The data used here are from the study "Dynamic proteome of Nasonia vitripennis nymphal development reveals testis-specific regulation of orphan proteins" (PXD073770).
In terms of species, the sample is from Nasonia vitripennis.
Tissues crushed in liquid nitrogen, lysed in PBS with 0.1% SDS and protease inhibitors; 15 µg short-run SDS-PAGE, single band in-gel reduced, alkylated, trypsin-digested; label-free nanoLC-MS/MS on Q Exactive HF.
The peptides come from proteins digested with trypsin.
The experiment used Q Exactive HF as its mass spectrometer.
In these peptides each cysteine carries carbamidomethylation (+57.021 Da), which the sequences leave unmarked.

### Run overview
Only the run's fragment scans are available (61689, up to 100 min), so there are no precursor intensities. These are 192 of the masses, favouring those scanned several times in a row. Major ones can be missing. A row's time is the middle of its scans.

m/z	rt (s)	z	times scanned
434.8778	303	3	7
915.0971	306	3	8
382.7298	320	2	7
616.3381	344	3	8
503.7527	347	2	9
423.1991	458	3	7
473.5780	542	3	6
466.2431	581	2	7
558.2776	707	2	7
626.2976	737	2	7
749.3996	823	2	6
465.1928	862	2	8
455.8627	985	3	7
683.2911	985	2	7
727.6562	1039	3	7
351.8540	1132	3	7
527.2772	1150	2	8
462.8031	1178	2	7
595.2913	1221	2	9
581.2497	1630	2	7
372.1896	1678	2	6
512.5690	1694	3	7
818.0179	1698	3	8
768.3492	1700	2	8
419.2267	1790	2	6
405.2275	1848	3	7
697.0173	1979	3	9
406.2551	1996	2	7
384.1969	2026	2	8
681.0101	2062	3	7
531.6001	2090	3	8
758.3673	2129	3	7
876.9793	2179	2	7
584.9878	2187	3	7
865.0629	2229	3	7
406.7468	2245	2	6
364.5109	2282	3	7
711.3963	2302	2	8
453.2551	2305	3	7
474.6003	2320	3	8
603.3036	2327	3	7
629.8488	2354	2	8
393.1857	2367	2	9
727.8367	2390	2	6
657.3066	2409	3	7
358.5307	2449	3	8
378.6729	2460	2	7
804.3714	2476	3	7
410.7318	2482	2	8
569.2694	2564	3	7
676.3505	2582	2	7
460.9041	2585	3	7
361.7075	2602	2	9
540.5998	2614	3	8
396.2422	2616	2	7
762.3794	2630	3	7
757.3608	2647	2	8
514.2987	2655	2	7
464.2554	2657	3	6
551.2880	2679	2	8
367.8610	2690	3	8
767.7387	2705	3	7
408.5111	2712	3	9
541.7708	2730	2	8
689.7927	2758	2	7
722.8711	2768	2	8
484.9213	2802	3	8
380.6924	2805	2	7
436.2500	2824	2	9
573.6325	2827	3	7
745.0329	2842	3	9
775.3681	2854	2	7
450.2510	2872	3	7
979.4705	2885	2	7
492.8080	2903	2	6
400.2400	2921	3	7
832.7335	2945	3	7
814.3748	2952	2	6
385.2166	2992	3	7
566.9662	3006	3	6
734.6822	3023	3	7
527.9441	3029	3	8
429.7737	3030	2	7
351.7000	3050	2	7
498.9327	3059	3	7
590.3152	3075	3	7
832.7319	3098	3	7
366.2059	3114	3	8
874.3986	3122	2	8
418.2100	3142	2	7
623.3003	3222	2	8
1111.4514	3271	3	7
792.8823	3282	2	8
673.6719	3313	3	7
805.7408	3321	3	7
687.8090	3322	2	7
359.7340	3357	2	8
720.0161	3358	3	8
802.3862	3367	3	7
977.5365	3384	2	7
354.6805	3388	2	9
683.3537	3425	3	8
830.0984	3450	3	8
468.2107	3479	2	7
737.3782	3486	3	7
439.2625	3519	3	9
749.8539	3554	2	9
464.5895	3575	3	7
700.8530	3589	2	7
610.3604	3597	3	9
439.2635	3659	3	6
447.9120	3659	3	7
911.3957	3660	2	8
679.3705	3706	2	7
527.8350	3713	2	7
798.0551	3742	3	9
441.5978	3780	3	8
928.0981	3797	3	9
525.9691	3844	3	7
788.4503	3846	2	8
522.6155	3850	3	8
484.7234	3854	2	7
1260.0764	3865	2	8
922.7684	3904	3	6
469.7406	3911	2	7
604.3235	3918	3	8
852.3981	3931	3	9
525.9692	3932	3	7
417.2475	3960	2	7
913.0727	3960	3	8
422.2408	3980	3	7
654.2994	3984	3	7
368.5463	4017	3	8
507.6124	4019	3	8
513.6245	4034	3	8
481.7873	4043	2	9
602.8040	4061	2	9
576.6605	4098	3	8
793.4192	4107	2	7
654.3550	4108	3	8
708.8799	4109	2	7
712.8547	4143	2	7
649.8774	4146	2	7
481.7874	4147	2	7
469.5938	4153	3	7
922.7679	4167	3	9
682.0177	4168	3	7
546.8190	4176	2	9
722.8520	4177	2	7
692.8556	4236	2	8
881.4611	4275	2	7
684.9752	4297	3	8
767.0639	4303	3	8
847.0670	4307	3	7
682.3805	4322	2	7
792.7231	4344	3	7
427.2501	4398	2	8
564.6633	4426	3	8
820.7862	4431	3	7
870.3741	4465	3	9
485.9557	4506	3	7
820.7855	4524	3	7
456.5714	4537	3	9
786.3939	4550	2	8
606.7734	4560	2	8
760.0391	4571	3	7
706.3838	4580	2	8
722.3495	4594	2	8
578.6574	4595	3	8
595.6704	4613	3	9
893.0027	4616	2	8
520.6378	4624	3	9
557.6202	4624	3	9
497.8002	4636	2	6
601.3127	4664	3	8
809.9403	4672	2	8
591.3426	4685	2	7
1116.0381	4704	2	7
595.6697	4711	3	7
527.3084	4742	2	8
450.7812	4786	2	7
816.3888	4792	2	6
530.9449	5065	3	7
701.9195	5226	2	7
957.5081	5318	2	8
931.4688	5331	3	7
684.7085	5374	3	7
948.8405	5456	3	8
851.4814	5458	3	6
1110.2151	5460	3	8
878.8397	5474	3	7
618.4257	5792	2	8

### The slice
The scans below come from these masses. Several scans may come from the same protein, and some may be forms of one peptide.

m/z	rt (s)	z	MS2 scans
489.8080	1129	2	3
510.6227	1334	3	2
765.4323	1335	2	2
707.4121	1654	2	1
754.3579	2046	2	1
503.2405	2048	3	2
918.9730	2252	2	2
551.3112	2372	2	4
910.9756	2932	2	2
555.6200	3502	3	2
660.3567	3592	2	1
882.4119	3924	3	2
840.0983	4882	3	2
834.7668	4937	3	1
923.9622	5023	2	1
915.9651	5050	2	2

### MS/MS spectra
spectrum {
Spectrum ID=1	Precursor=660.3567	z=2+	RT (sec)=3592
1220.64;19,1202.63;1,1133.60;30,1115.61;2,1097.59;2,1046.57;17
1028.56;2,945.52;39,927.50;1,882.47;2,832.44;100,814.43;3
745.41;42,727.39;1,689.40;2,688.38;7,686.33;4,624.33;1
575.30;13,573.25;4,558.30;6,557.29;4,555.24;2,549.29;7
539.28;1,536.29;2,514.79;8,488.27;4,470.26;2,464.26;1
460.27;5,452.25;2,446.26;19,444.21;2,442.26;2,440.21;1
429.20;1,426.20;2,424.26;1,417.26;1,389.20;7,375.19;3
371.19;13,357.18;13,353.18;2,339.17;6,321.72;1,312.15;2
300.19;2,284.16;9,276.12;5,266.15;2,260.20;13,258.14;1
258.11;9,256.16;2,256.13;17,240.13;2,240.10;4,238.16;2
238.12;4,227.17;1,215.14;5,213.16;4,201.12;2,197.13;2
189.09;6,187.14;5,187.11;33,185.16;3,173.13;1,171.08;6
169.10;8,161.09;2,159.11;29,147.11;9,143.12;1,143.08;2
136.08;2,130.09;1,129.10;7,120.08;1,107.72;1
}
Fragment ions:
y1-H2O: 129.10
y1-NH3: 130.09
y1: 147.11
a2: 159.11
internal ST-CO: 161.09
b2-H2O: 169.10
internal ST-H2O: 171.08
internal LS-CO: 173.13
b2: 187.11
internal TL-CO: 187.14
internal ST: 189.09
internal TL-H2O: 197.13
internal LS: 201.12
internal TL: 215.14
b3-H2O: 256.13
internal SST-H2O: 258.11
y2: 260.20
internal SST: 276.12
b4-H2O: 357.18
b4: 375.19
internal LEGE: 429.20
y4: 446.26
a5: 460.27
y9-H2O^2: 464.26
b5-H2O: 470.26
b5: 488.27
y10-H2O^2: 514.79
b6-H2O: 557.29
y11-H2O^2: 558.30
b6: 575.30
y6: 688.38
b8-H2O: 727.39
b8: 745.41
y8-H2O: 814.43
y8: 832.44
y9: 945.52
y10-H2O: 1028.56
y10: 1046.57
y11: 1133.60
y12-H2O: 1202.63
y12: 1220.64
Top candidate: VSSTLSGLEGELK
Match confidence: high, 99%

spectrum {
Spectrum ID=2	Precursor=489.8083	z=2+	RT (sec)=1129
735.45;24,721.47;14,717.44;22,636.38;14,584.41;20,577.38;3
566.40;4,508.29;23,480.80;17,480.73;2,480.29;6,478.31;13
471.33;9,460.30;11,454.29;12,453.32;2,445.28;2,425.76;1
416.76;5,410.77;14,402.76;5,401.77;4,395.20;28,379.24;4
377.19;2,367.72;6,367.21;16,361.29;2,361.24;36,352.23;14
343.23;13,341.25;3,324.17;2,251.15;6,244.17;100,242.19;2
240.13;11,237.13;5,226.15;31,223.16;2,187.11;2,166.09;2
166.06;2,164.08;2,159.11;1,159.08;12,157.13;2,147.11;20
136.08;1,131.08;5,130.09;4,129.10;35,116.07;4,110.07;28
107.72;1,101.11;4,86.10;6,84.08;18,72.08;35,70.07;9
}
Fragment ions:
imm P: 70.07
imm V: 72.08
imm K-NH3: 84.08
imm L/I: 86.10
imm K: 101.11
imm H: 110.07
y1-H2O: 129.10
y1-NH3: 130.09
a2: 131.08
y1: 147.11
b2: 159.08
internal SV-CO: 159.11
internal SV: 187.11
internal HI-CO: 223.16
y2-H2O: 226.15
internal VH: 237.13
b3-H2O: 240.13
internal IK: 242.19
y2: 244.17
internal HI: 251.15
internal SVH: 324.17
internal IKV: 341.25
y3: 343.23
y6^2: 361.24
b4-H2O: 377.19
internal HIK: 379.24
b4: 395.20
y7^2: 410.77
b8^2: 416.76
y8-H2O^2: 445.28
y4-H2O: 453.32
y8^2: 454.29
y4: 471.33
internal VHIK: 478.31
a5: 480.29
parent-H2O^2: 480.80
b5: 508.29
y5: 584.41
b6: 636.38
b7-H2O: 717.44
y6: 721.47
b7: 735.45
Top candidate: ASVHIKVPK
Match confidence: high, 99%

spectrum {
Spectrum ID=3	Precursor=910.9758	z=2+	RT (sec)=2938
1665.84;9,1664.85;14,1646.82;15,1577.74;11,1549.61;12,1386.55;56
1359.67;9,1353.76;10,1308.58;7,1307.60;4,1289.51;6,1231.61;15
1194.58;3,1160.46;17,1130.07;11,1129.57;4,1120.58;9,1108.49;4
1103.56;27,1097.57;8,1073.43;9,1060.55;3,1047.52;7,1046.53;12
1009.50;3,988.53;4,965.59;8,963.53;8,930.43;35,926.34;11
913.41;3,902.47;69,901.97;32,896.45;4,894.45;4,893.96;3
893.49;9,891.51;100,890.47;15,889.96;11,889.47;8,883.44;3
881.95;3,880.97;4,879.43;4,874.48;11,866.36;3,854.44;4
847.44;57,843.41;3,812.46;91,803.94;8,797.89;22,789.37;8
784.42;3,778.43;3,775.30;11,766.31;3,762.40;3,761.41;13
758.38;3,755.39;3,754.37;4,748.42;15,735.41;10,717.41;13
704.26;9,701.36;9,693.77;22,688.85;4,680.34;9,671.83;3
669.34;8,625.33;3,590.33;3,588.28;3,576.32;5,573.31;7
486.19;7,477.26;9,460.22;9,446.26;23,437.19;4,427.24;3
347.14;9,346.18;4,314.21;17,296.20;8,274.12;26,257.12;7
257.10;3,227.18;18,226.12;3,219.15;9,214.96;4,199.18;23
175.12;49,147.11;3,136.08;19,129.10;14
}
Fragment ions:
imm Y: 136.08
y1: 175.12
a2: 199.18
b2: 227.18
internal QQ: 257.12
b3-H2O: 296.20
b3: 314.21
internal SMQ: 347.14
b4-H2O: 427.24
internal ISMQ: 460.22
y3-NH3: 477.26
b5: 573.31
y4-NH3: 576.32
y12-NH3^2: 680.34
y12^2: 688.85
b6: 701.36
y13^2: 754.37
b7: 758.38
y6-NH3: 761.41
y6: 778.43
y14-NH3^2: 789.37
y14^2: 797.89
y15^2: 854.44
y7-NH3: 874.48
y7: 891.51
parent-H2O^2: 901.97
parent-NH3^2: 902.47
b9-NH3: 913.41
b9: 930.43
y8-H2O: 988.53
y9-NH3: 1046.53
y10-NH3: 1103.56
y10: 1120.58
y11-NH3: 1231.61
y12-NH3: 1359.67
y14-NH3: 1577.74
b15: 1646.82
Top candidate: IISMQQGGDLGQVYRR
Match confidence: high, 99%

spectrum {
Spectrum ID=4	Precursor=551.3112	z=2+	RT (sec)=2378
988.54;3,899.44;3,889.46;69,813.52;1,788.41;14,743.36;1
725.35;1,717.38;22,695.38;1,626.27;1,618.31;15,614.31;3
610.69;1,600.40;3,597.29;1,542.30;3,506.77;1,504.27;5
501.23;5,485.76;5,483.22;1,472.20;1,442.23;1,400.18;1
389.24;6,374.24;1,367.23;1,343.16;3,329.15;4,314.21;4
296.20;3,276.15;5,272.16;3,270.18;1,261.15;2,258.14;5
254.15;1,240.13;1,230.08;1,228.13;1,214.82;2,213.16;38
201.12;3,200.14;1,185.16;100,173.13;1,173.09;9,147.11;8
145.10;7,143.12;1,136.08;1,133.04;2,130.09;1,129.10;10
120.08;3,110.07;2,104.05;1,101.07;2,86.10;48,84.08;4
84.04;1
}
Fragment ions:
imm E-H2O: 84.04
imm K-NH3: 84.08
imm L/I: 86.10
y1-H2O: 129.10
y1-NH3: 130.09
internal TA-CO: 145.10
y1: 147.11
internal TA: 173.09
internal VT-CO: 173.13
a2: 185.16
internal VT: 201.12
b2: 213.16
internal ND: 230.08
internal VTA-H2O: 254.15
y2-H2O: 258.14
internal VTA: 272.16
y2: 276.15
b3-H2O: 296.20
b3: 314.21
internal VND: 329.15
internal NDI: 343.16
b4-H2O: 367.23
y3: 389.24
internal AVND: 400.18
internal NDIE: 472.20
y9-H2O^2: 485.76
y4: 504.27
parent-H2O^2: 542.30
y5: 618.31
b7-H2O: 695.38
y6: 717.38
y7: 788.41
y8: 889.46
Top candidate: LVTAVNDIEK
Match confidence: high, 99%

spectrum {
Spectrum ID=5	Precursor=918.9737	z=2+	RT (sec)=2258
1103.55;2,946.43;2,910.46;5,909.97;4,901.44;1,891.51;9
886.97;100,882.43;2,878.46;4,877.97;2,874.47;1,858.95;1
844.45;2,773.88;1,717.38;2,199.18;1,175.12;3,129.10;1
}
Compared with scan 3, this peptide measures about 16.00 Da heavier. Recurring here: scan 3's y1 and y7. Shifted by that mass: that scan's b9 to 946.43.
Fragment ions:
y1: 175.12
a2: 199.18
y7-NH3: 874.47
b9-CH4SO: 882.43
parent-CH4SO^2: 886.97
y7: 891.51
parent-H2O^2: 909.97
parent-NH3^2: 910.46
b9: 946.43
y10-NH3: 1103.55
Top candidate: IISM[+15.9949]QQGGDLGQVYRR
Match confidence: low, 60%

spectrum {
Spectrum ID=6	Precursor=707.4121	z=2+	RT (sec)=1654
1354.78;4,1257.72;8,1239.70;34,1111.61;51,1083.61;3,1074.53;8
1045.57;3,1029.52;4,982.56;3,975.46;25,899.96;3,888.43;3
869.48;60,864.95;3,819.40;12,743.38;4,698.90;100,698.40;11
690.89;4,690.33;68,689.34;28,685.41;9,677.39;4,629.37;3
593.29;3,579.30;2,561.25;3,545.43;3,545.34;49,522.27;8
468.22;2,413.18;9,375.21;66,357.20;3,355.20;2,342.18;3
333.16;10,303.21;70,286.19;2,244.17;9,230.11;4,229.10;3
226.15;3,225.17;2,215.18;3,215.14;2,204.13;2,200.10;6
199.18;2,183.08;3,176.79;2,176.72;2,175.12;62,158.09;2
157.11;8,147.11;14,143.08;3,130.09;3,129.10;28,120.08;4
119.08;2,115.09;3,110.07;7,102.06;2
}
Fragment ions:
imm E: 102.06
y1-H2O: 157.11
y1-NH3: 158.09
y1: 175.12
y2-NH3: 286.19
y2: 303.21
y4: 545.34
parent-H2O^2: 698.40
parent-NH3^2: 698.90
b8: 869.48
b9: 982.56
y9: 1045.57
a10: 1083.61
b10: 1111.61
b11: 1239.70
y11: 1257.72
Top candidate: RLVTAVNDIEKR
Match confidence: high, 99%

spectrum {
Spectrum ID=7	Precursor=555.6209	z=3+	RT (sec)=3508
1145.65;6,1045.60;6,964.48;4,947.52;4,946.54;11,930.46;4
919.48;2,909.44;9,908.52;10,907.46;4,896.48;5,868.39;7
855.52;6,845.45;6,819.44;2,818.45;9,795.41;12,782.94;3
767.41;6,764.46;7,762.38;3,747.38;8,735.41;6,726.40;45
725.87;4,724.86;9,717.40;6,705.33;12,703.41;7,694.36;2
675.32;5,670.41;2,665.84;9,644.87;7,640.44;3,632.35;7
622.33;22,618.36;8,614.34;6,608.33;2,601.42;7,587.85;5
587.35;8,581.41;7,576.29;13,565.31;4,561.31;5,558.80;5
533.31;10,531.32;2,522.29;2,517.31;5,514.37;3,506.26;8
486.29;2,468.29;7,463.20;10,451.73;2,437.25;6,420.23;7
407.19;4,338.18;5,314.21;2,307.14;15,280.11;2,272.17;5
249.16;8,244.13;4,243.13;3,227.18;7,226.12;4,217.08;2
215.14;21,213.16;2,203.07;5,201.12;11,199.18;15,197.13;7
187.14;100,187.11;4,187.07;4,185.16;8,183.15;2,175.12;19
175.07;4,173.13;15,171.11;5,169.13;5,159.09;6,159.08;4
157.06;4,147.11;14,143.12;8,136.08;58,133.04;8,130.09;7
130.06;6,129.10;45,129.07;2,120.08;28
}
Against scan 3, this peptide measures about 156.10 Da lighter. Recurring here: that scan's b2, b3 and y1. Shifted by that mass: that scan's y6 to 622.33 (y5 here), y7 to 735.41 (y6 here), y10 to 964.48 (y9 here).
Fragment ions:
imm Y: 136.08
y1: 175.12
a2: 199.18
b2: 227.18
b3: 314.21
y2: 338.18
y3-NH3: 420.23
y3: 437.25
y4: 565.31
y5: 622.33
y6: 735.41
y8: 907.46
y9: 964.48
Top candidate: IISMQQGGDLGQVYR
Match confidence: high, 99%
Probable second peptide in the scan: TLYDKVKDGILLCK (3+, m/z 555.98): y1 147.11, b2 215.14, y2 307.14, y4 533.31, y6 703.41, y8 946.54, y9 1045.60

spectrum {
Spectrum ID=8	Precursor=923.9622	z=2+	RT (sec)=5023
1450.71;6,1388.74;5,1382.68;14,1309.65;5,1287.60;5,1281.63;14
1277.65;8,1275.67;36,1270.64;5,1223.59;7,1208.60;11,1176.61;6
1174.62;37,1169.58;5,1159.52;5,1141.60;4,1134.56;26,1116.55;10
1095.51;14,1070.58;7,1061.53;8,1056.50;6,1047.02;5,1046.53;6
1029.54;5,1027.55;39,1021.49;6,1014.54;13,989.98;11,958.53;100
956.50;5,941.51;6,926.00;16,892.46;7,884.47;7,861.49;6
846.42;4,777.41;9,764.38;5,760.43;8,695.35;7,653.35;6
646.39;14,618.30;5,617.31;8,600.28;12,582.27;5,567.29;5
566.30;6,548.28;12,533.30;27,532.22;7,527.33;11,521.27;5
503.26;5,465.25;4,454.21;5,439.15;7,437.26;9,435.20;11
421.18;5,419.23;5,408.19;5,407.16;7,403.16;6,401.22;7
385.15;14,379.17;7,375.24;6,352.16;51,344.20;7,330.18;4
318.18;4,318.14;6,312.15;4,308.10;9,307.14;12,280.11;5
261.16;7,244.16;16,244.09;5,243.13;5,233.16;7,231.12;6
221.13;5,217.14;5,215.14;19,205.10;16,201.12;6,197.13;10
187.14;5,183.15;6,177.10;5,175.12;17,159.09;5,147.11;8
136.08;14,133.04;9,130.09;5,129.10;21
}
Fragment ions:
imm C(cam): 133.04
y1: 175.12
a2: 177.10
b2: 205.10
internal GFL: 318.18
b3: 352.16
y3: 375.24
internal GFLT: 419.23
a4: 437.26
b4: 465.25
y5: 533.30
b5-H2O: 548.28
b5: 566.30
y6: 646.39
b6-H2O: 695.35
y7: 760.43
y8: 861.49
y9-H2O: 956.50
y10-H2O: 1116.55
y10: 1134.56
y11: 1281.63
y12: 1382.68
Top candidate: FGFLTFCP[+15.9949]TNLGTTVR
Match confidence: medium, 75%

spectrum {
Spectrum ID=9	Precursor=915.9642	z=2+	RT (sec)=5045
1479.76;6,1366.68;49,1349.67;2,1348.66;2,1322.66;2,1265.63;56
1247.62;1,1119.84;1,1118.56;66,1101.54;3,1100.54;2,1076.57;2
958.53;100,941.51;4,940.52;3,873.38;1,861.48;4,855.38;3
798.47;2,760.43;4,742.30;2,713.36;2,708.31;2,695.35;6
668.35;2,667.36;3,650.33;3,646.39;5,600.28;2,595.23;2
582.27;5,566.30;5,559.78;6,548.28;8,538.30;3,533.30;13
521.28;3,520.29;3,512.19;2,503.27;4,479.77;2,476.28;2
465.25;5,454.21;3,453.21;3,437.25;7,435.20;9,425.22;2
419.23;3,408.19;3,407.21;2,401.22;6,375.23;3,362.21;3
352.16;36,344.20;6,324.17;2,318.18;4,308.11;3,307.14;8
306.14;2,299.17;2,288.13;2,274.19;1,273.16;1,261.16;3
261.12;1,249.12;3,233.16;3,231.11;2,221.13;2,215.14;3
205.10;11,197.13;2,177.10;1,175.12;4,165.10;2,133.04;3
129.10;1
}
Fragment ions:
imm C(cam): 133.04
y1: 175.12
a2: 177.10
internal LT-H2O: 197.13
b2: 205.10
internal LT: 215.14
internal TF-CO: 221.13
internal TF-H2O: 231.11
internal FL-CO: 233.16
internal TF: 249.12
internal FL: 261.16
y2: 274.19
internal FC: 308.11
internal GFL: 318.18
a3: 324.17
internal FLT-H2O: 344.20
b3: 352.16
internal FLT: 362.21
y3: 375.23
internal GFLT: 419.23
a4: 437.25
b4: 465.25
y4: 476.28
y9^2: 479.77
y5: 533.30
a5: 538.30
b5-H2O: 548.28
y10^2: 559.78
b5: 566.30
y6: 646.39
b6-H2O: 695.35
b6: 713.36
y7: 760.43
b7-H2O: 855.38
y8: 861.48
y9-H2O: 940.52
y9-NH3: 941.51
y9: 958.53
y10-H2O: 1100.54
y10-NH3: 1101.54
y10: 1118.56
y11-H2O: 1247.62
y11: 1265.63
y12-H2O: 1348.66
y12-H2O iso1: 1349.67
y12: 1366.68
y13: 1479.76
Top candidate: FGFLTFCPTNLGTTVR
Match confidence: high, 99%

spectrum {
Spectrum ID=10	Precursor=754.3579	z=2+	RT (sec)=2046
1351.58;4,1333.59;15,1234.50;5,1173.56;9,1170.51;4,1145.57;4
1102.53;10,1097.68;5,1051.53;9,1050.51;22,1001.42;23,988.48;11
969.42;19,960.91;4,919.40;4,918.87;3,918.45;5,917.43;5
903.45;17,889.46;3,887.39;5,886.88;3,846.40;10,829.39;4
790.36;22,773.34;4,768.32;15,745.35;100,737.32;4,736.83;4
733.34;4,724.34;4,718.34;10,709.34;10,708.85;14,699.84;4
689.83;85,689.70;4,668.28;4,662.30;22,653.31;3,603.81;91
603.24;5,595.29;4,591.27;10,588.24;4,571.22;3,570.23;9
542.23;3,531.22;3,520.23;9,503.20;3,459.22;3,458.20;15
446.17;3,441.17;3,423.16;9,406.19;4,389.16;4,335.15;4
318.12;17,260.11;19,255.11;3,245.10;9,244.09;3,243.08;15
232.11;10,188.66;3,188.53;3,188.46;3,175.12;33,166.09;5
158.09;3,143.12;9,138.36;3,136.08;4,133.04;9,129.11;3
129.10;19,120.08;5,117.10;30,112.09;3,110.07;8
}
Fragment ions:
imm R-NH3: 112.09
imm F: 120.08
imm R: 129.11
imm C(cam): 133.04
y1-NH3: 158.09
y1: 175.12
y2-NH3: 318.12
y2: 335.15
y3-NH3: 389.16
y3: 406.19
b4-NH3: 441.17
b4: 458.20
b8^2: 459.22
y4-NH3: 503.20
y4: 520.23
b5-NH3: 588.24
y5: 591.27
y10-NH3^2: 595.29
y10^2: 603.81
y6: 662.30
y12^2: 689.83
parent-H2O^2: 745.35
y7-NH3: 773.34
y7: 790.36
b7-NH3: 829.39
b7: 846.40
y8: 903.45
b9: 988.48
y9: 1050.51
b10: 1102.53
a11: 1145.57
b11: 1173.56
b12: 1333.59
Top candidate: EGDRFLQAANACR
Match confidence: high, 99%

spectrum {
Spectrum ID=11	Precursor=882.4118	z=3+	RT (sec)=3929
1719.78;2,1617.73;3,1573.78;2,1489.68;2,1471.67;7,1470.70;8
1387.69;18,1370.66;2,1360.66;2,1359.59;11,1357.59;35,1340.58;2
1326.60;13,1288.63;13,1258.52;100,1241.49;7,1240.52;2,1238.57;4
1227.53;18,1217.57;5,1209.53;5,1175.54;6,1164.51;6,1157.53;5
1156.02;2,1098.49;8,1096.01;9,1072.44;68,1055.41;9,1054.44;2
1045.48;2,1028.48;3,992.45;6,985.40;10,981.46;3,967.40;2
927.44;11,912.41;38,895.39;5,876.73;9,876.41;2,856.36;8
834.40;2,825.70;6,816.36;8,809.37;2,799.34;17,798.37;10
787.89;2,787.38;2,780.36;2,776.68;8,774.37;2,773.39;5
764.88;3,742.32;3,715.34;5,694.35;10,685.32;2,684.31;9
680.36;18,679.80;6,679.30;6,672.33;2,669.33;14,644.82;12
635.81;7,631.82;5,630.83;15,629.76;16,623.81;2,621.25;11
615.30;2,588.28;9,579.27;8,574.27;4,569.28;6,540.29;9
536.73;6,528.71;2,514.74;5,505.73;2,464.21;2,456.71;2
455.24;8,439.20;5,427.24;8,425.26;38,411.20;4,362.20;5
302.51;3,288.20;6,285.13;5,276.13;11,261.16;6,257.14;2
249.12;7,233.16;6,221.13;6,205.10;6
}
Fragment ions:
internal TF-CO: 221.13
internal IF-CO: 233.16
internal TF: 249.12
internal FH-CO: 257.14
internal IF: 261.16
internal FH: 285.13
y2: 288.20
internal TFL: 362.20
y3: 425.26
a4: 427.24
b4: 455.24
y7^2: 456.71
b8^2: 464.21
b9-H2O^2: 505.73
b9^2: 514.74
y8^2: 536.73
y4: 540.29
b5: 569.28
b10-H2O^2: 579.27
b10^2: 588.28
y9-NH3^2: 621.25
y9^2: 629.76
b11-H2O^2: 635.81
b11^2: 644.82
y5: 669.33
y10^2: 679.30
y10^2 iso1: 679.80
b6: 684.31
b12^2: 694.35
y18^3: 776.68
y6-H2O: 780.36
b13^2: 787.38
y6: 798.37
b7: 799.34
y12^2: 809.37
y19^3: 825.70
parent-H2O^3: 876.41
parent-NH3^3: 876.73
y7-NH3: 895.39
y7: 912.41
b8: 927.44
y15^2: 981.46
b9: 1028.48
y8-H2O: 1054.44
y8-NH3: 1055.41
y8: 1072.44
y17^2: 1096.01
y18-NH3^2: 1156.02
b10-H2O: 1157.53
y18^2: 1164.51
b10: 1175.54
b20-NH3^2: 1227.53
y9-H2O: 1240.52
y9-NH3: 1241.49
y9: 1258.52
b11: 1288.63
y10-NH3: 1340.58
y10: 1357.59
b12-NH3: 1370.66
b12: 1387.69
b13: 1573.78
y12: 1617.73
Top candidate: GIFHNDDKTFLVWCNEEDHLR
Match confidence: high, 99%

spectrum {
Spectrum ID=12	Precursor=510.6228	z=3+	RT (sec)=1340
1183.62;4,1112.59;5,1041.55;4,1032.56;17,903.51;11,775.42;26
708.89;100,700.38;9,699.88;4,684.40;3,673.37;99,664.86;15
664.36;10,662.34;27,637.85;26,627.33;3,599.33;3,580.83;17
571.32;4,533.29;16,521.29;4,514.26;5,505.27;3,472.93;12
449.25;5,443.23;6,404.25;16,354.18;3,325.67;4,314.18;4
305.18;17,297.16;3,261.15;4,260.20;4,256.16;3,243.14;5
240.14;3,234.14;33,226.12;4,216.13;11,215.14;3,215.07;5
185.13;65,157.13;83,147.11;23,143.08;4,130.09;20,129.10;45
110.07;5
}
Fragment ions:
y1-H2O: 129.10
y1-NH3: 130.09
internal AA: 143.08
y1: 147.11
a2: 157.13
b2: 185.13
y2-H2O: 216.13
y2: 234.14
b3: 256.16
y3: 305.18
b6^2: 314.18
y4: 404.25
internal ANKE: 443.23
y12^3: 449.25
y13^3: 472.93
y5: 533.29
y10^2: 580.83
y11^2: 637.85
y6: 662.34
y12-H2O^2: 664.36
y12-NH3^2: 664.86
y12^2: 673.37
y13-H2O^2: 699.88
y13-NH3^2: 700.38
y13^2: 708.89
y7: 775.42
y8: 903.51
y9: 1032.56
Top candidate: LAANKEKLEEVASK
Match confidence: high, 99%

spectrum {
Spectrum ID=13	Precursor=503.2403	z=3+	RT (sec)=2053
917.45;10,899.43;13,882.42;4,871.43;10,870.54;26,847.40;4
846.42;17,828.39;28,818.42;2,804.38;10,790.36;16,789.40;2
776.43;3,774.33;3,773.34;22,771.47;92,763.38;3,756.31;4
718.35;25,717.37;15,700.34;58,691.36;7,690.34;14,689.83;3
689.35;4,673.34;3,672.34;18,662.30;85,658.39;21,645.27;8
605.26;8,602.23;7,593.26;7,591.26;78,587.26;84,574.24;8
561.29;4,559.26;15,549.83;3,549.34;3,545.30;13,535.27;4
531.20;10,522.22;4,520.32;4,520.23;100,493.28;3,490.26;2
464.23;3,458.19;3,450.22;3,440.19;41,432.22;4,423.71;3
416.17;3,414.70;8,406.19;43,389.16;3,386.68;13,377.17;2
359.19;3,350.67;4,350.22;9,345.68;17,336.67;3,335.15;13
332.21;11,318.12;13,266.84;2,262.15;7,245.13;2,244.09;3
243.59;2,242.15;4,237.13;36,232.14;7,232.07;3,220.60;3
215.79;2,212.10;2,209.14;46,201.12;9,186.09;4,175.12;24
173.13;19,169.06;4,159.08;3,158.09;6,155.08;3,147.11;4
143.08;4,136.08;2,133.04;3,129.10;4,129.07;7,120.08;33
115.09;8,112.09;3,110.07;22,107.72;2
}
The same neutral mass as scan 10, at another charge and at about the same time. Shared peaks include scan 10's y1, y2, y3, y4, y5, y6, y7 and y12^2.
Fragment ions:
imm R-NH3: 112.09
internal AA-CO: 115.09
imm F: 120.08
imm C(cam): 133.04
internal AA: 143.08
y1-NH3: 158.09
a2: 159.08
b2-H2O: 169.06
y1: 175.12
internal AN: 186.09
b4-H2O^2: 220.60
internal AC: 232.07
internal LQ: 242.15
y2-NH3: 318.12
y2: 335.15
b6-H2O^2: 350.67
y3-NH3: 389.16
y3: 406.19
b7-H2O^2: 414.70
b7^2: 423.71
b4-H2O: 440.19
b8-H2O^2: 450.22
b4: 458.19
y4: 520.23
y5-NH3: 574.24
b5-H2O: 587.26
y5: 591.26
b5: 605.26
y6-NH3: 645.27
y6: 662.30
y12^2: 689.83
b6-H2O: 700.34
b6: 718.35
y7-NH3: 773.34
y7: 790.36
a7: 818.42
b7-H2O: 828.39
b7: 846.42
b8-H2O: 899.43
b8: 917.45
Top candidate: EGDRFLQAANACR
Match confidence: high, 99%

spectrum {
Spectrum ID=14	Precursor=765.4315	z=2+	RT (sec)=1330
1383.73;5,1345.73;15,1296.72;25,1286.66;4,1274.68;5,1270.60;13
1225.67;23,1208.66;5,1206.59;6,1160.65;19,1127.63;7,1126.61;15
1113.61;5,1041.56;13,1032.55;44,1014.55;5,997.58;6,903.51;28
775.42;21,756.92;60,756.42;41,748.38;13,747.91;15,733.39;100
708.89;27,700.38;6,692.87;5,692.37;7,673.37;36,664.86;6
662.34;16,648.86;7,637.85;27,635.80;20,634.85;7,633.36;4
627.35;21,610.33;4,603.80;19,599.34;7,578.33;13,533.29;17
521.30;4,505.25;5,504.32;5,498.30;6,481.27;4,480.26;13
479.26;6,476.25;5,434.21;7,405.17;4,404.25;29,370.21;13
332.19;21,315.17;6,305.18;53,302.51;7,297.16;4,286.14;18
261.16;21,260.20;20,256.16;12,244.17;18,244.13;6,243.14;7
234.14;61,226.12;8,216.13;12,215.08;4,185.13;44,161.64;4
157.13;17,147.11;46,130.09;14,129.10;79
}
Same neutral mass as scan 12, at another charge and at about the same time. Shared peaks include that scan's y5, y6, y7, y8, y9, y11^2, y12^2 and y13^2.
Fragment ions:
y1-H2O: 129.10
y1-NH3: 130.09
y1: 147.11
a2: 157.13
b2: 185.13
y2-H2O: 216.13
y2: 234.14
internal NK: 243.14
b3: 256.16
y3: 305.18
b4: 370.21
y4: 404.25
b5-NH3: 481.27
b5: 498.30
y5: 533.29
b6-NH3: 610.33
b6: 627.35
y11^2: 637.85
b12^2: 648.86
y6: 662.34
y12-NH3^2: 664.86
y12^2: 673.37
b13^2: 692.37
y13-NH3^2: 700.38
y13^2: 708.89
parent-H2O^2: 756.42
parent-NH3^2: 756.92
y7: 775.42
y8: 903.51
b9: 997.58
y9-H2O: 1014.55
y9: 1032.55
b10: 1126.61
y10: 1160.65
b11-NH3: 1208.66
b11: 1225.67
y11: 1274.68
b12: 1296.72
y12: 1345.73
b13: 1383.73
Top candidate: LAANKEKLEEVASK
Match confidence: high, 99%

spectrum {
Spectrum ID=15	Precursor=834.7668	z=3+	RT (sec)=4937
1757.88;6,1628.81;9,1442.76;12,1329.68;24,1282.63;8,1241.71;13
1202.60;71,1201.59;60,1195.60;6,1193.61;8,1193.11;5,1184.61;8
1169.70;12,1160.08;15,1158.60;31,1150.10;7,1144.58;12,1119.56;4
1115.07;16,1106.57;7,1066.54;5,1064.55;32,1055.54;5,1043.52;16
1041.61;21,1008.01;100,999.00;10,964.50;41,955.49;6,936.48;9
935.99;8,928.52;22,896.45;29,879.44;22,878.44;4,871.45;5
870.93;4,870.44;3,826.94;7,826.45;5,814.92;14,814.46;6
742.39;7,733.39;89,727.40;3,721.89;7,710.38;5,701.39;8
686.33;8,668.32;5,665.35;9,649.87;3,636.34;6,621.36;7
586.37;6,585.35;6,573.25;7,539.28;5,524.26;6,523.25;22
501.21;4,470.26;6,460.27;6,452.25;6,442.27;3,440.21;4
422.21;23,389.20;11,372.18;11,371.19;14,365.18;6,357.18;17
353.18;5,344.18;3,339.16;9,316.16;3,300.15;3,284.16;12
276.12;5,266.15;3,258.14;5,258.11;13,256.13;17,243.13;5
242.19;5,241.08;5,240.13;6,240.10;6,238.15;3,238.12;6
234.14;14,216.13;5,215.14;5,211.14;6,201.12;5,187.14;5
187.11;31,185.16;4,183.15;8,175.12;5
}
Relative to scan 1, the neutral mass is about 1182.58 Da heavier. The peaks in common include that scan's b2. Shifted by that mass: that scan's y1 to 1329.68 (y12 here), y2 to 1442.76 (y13 here).
Fragment ions:
internal PL-CO: 183.15
b2: 187.11
internal TL-CO: 187.14
internal LS: 201.12
internal PL: 211.14
internal TL: 215.14
y2-H2O: 216.13
y2: 234.14
internal LSG-H2O: 240.13
internal LK: 242.19
internal LE: 243.13
b3-H2O: 256.13
internal SST-H2O: 258.11
internal LSG: 258.14
internal SST: 276.12
internal GLE: 300.15
b4-H2O: 357.18
y3: 365.18
internal SSTL: 389.20
y4: 422.21
b5-H2O: 470.26
y5: 523.25
y6: 636.34
y12^2: 665.35
y13^2: 721.89
b8-H2O: 727.40
y7: 733.39
y15^2: 814.92
y16-H2O^2: 870.44
y16-NH3^2: 870.93
y8-H2O: 878.44
y16^2: 879.44
y8: 896.45
y17^2: 935.99
y18-H2O^2: 955.49
y18^2: 964.50
y19-H2O^2: 999.00
y19^2: 1008.01
y9: 1043.52
y20-H2O^2: 1055.54
y20^2: 1064.55
y21-NH3^2: 1106.57
y21^2: 1115.07
y10: 1144.58
y22^2: 1158.60
y23-H2O^2: 1193.11
y23-NH3^2: 1193.61
y11: 1201.59
y11 iso1: 1202.60
y12: 1329.68
y13: 1442.76
y16: 1757.88
Top candidate: VSSTLSGLEGELKGTFYPLTGMSK
Match confidence: high, 99%

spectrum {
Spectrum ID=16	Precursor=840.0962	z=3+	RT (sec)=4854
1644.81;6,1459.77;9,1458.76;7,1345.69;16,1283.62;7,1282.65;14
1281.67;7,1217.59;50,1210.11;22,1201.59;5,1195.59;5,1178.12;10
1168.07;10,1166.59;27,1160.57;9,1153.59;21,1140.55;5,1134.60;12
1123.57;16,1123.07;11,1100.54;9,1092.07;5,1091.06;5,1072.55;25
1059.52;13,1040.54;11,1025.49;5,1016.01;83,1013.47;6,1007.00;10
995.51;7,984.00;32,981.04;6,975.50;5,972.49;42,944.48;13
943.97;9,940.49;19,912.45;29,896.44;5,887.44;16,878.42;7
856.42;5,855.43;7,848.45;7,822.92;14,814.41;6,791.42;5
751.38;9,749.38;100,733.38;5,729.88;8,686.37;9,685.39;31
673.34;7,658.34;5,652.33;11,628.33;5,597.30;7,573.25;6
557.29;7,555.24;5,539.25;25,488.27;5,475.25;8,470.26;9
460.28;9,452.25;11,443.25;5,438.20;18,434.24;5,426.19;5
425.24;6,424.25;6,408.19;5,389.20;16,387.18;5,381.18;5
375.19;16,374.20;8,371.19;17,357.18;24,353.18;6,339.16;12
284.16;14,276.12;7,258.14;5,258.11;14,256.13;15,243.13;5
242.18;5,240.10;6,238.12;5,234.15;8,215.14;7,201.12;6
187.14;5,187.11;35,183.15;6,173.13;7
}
Compared with scan 15, this peptide measures about 15.99 Da heavier. Recurring here: that scan's b2 and y2. Moved by the same mass: scan 15's y3 to 381.18, y4 to 438.20, y5 to 539.25, y6 to 652.33, y7 to 749.38.
Fragment ions:
internal LS-CO: 173.13
b2: 187.11
internal TL-CO: 187.14
internal LS: 201.12
internal TL: 215.14
y2: 234.15
internal LK: 242.18
internal LE: 243.13
b3-H2O: 256.13
internal SST-H2O: 258.11
internal LSG: 258.14
internal SST: 276.12
b4-H2O: 357.18
y4-CH4SO: 374.20
b4: 375.19
y3: 381.18
internal SGLE: 387.18
internal SSTL: 389.20
internal KGTF: 434.24
y4: 438.20
a5: 460.28
b5-H2O: 470.26
y5-CH4SO: 475.25
b5: 488.27
y5: 539.25
b6-H2O: 557.29
y6: 652.33
y12^2: 673.34
y7-CH4SO: 685.39
y13^2: 729.88
y7: 749.38
y15-NH3^2: 814.41
y15^2: 822.92
y8-CH4SO: 848.45
y16-H2O^2: 878.42
y16^2: 887.44
y8: 912.45
y18-CH4SO^2: 940.49
y17^2: 943.97
y17^2 iso1: 944.48
y18^2: 972.49
y19-CH4SO^2: 984.00
y9-CH4SO: 995.51
y19-H2O^2: 1007.00
y19^2: 1016.01
y9: 1059.52
y20^2: 1072.55
y21^2: 1123.07
y21^2 iso1: 1123.57
y11-CH4SO: 1153.59
y10: 1160.57
y22^2: 1166.59
y23-NH3^2: 1201.59
y23^2: 1210.11
y11: 1217.59
y12: 1345.69
y13: 1458.76
b15: 1459.77
y15: 1644.81
Top candidate: VSSTLSGLEGELKGTFYPLTGM[+15.9949]SK
Match confidence: high, 99%

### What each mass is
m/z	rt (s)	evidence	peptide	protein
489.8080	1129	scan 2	ASVHIKVPK	arginine kinase (A0A7M7QZS6)
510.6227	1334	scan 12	LAANKEKLEEVASK	arginine kinase (A0A7M7QZS6)
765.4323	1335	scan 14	LAANKEKLEEVASK	arginine kinase (A0A7M7QZS6)
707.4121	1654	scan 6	RLVTAVNDIEKR	arginine kinase (A0A7M7QZS6)
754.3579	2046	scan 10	EGDRFLQAANACR	arginine kinase (A0A7M7QZS6)
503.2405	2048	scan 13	EGDRFLQAANACR	arginine kinase (A0A7M7QZS6)
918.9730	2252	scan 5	IISM[+15.9949]QQGGDLGQVYRR (uncertain)	arginine kinase (A0A7M7QZS6), if the peptide is right
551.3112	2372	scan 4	LVTAVNDIEK	arginine kinase (A0A7M7QZS6)
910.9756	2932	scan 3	IISMQQGGDLGQVYRR	arginine kinase (A0A7M7QZS6)
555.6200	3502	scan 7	IISMQQGGDLGQVYR	arginine kinase (A0A7M7QZS6)
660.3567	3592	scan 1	VSSTLSGLEGELK	arginine kinase (A0A7M7QZS6)
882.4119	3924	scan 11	GIFHNDDKTFLVWCNEEDHLR	arginine kinase (A0A7M7QZS6)
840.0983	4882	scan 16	VSSTLSGLEGELKGTFYPLTGM[+15.9949]SK	arginine kinase (A0A7M7QZS6)
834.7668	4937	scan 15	VSSTLSGLEGELKGTFYPLTGMSK	arginine kinase (A0A7M7QZS6)
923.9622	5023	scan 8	FGFLTFCP[+15.9949]TNLGTTVR (uncertain)	arginine kinase (A0A7M7QZS6), if the peptide is right
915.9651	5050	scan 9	FGFLTFCPTNLGTTVR	arginine kinase (A0A7M7QZS6)

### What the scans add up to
- Scans 1, 2, 3, 4, 6, 7, 9, 10, 11, 12, 13, 14, 15 and 16: 11 peptides of arginine kinase (A0A7M7QZS6). These scans cover residues 198-221, 236-248, 255-302 and 311-349 of its 402 residues. Scans 5 and 8 may belong here too.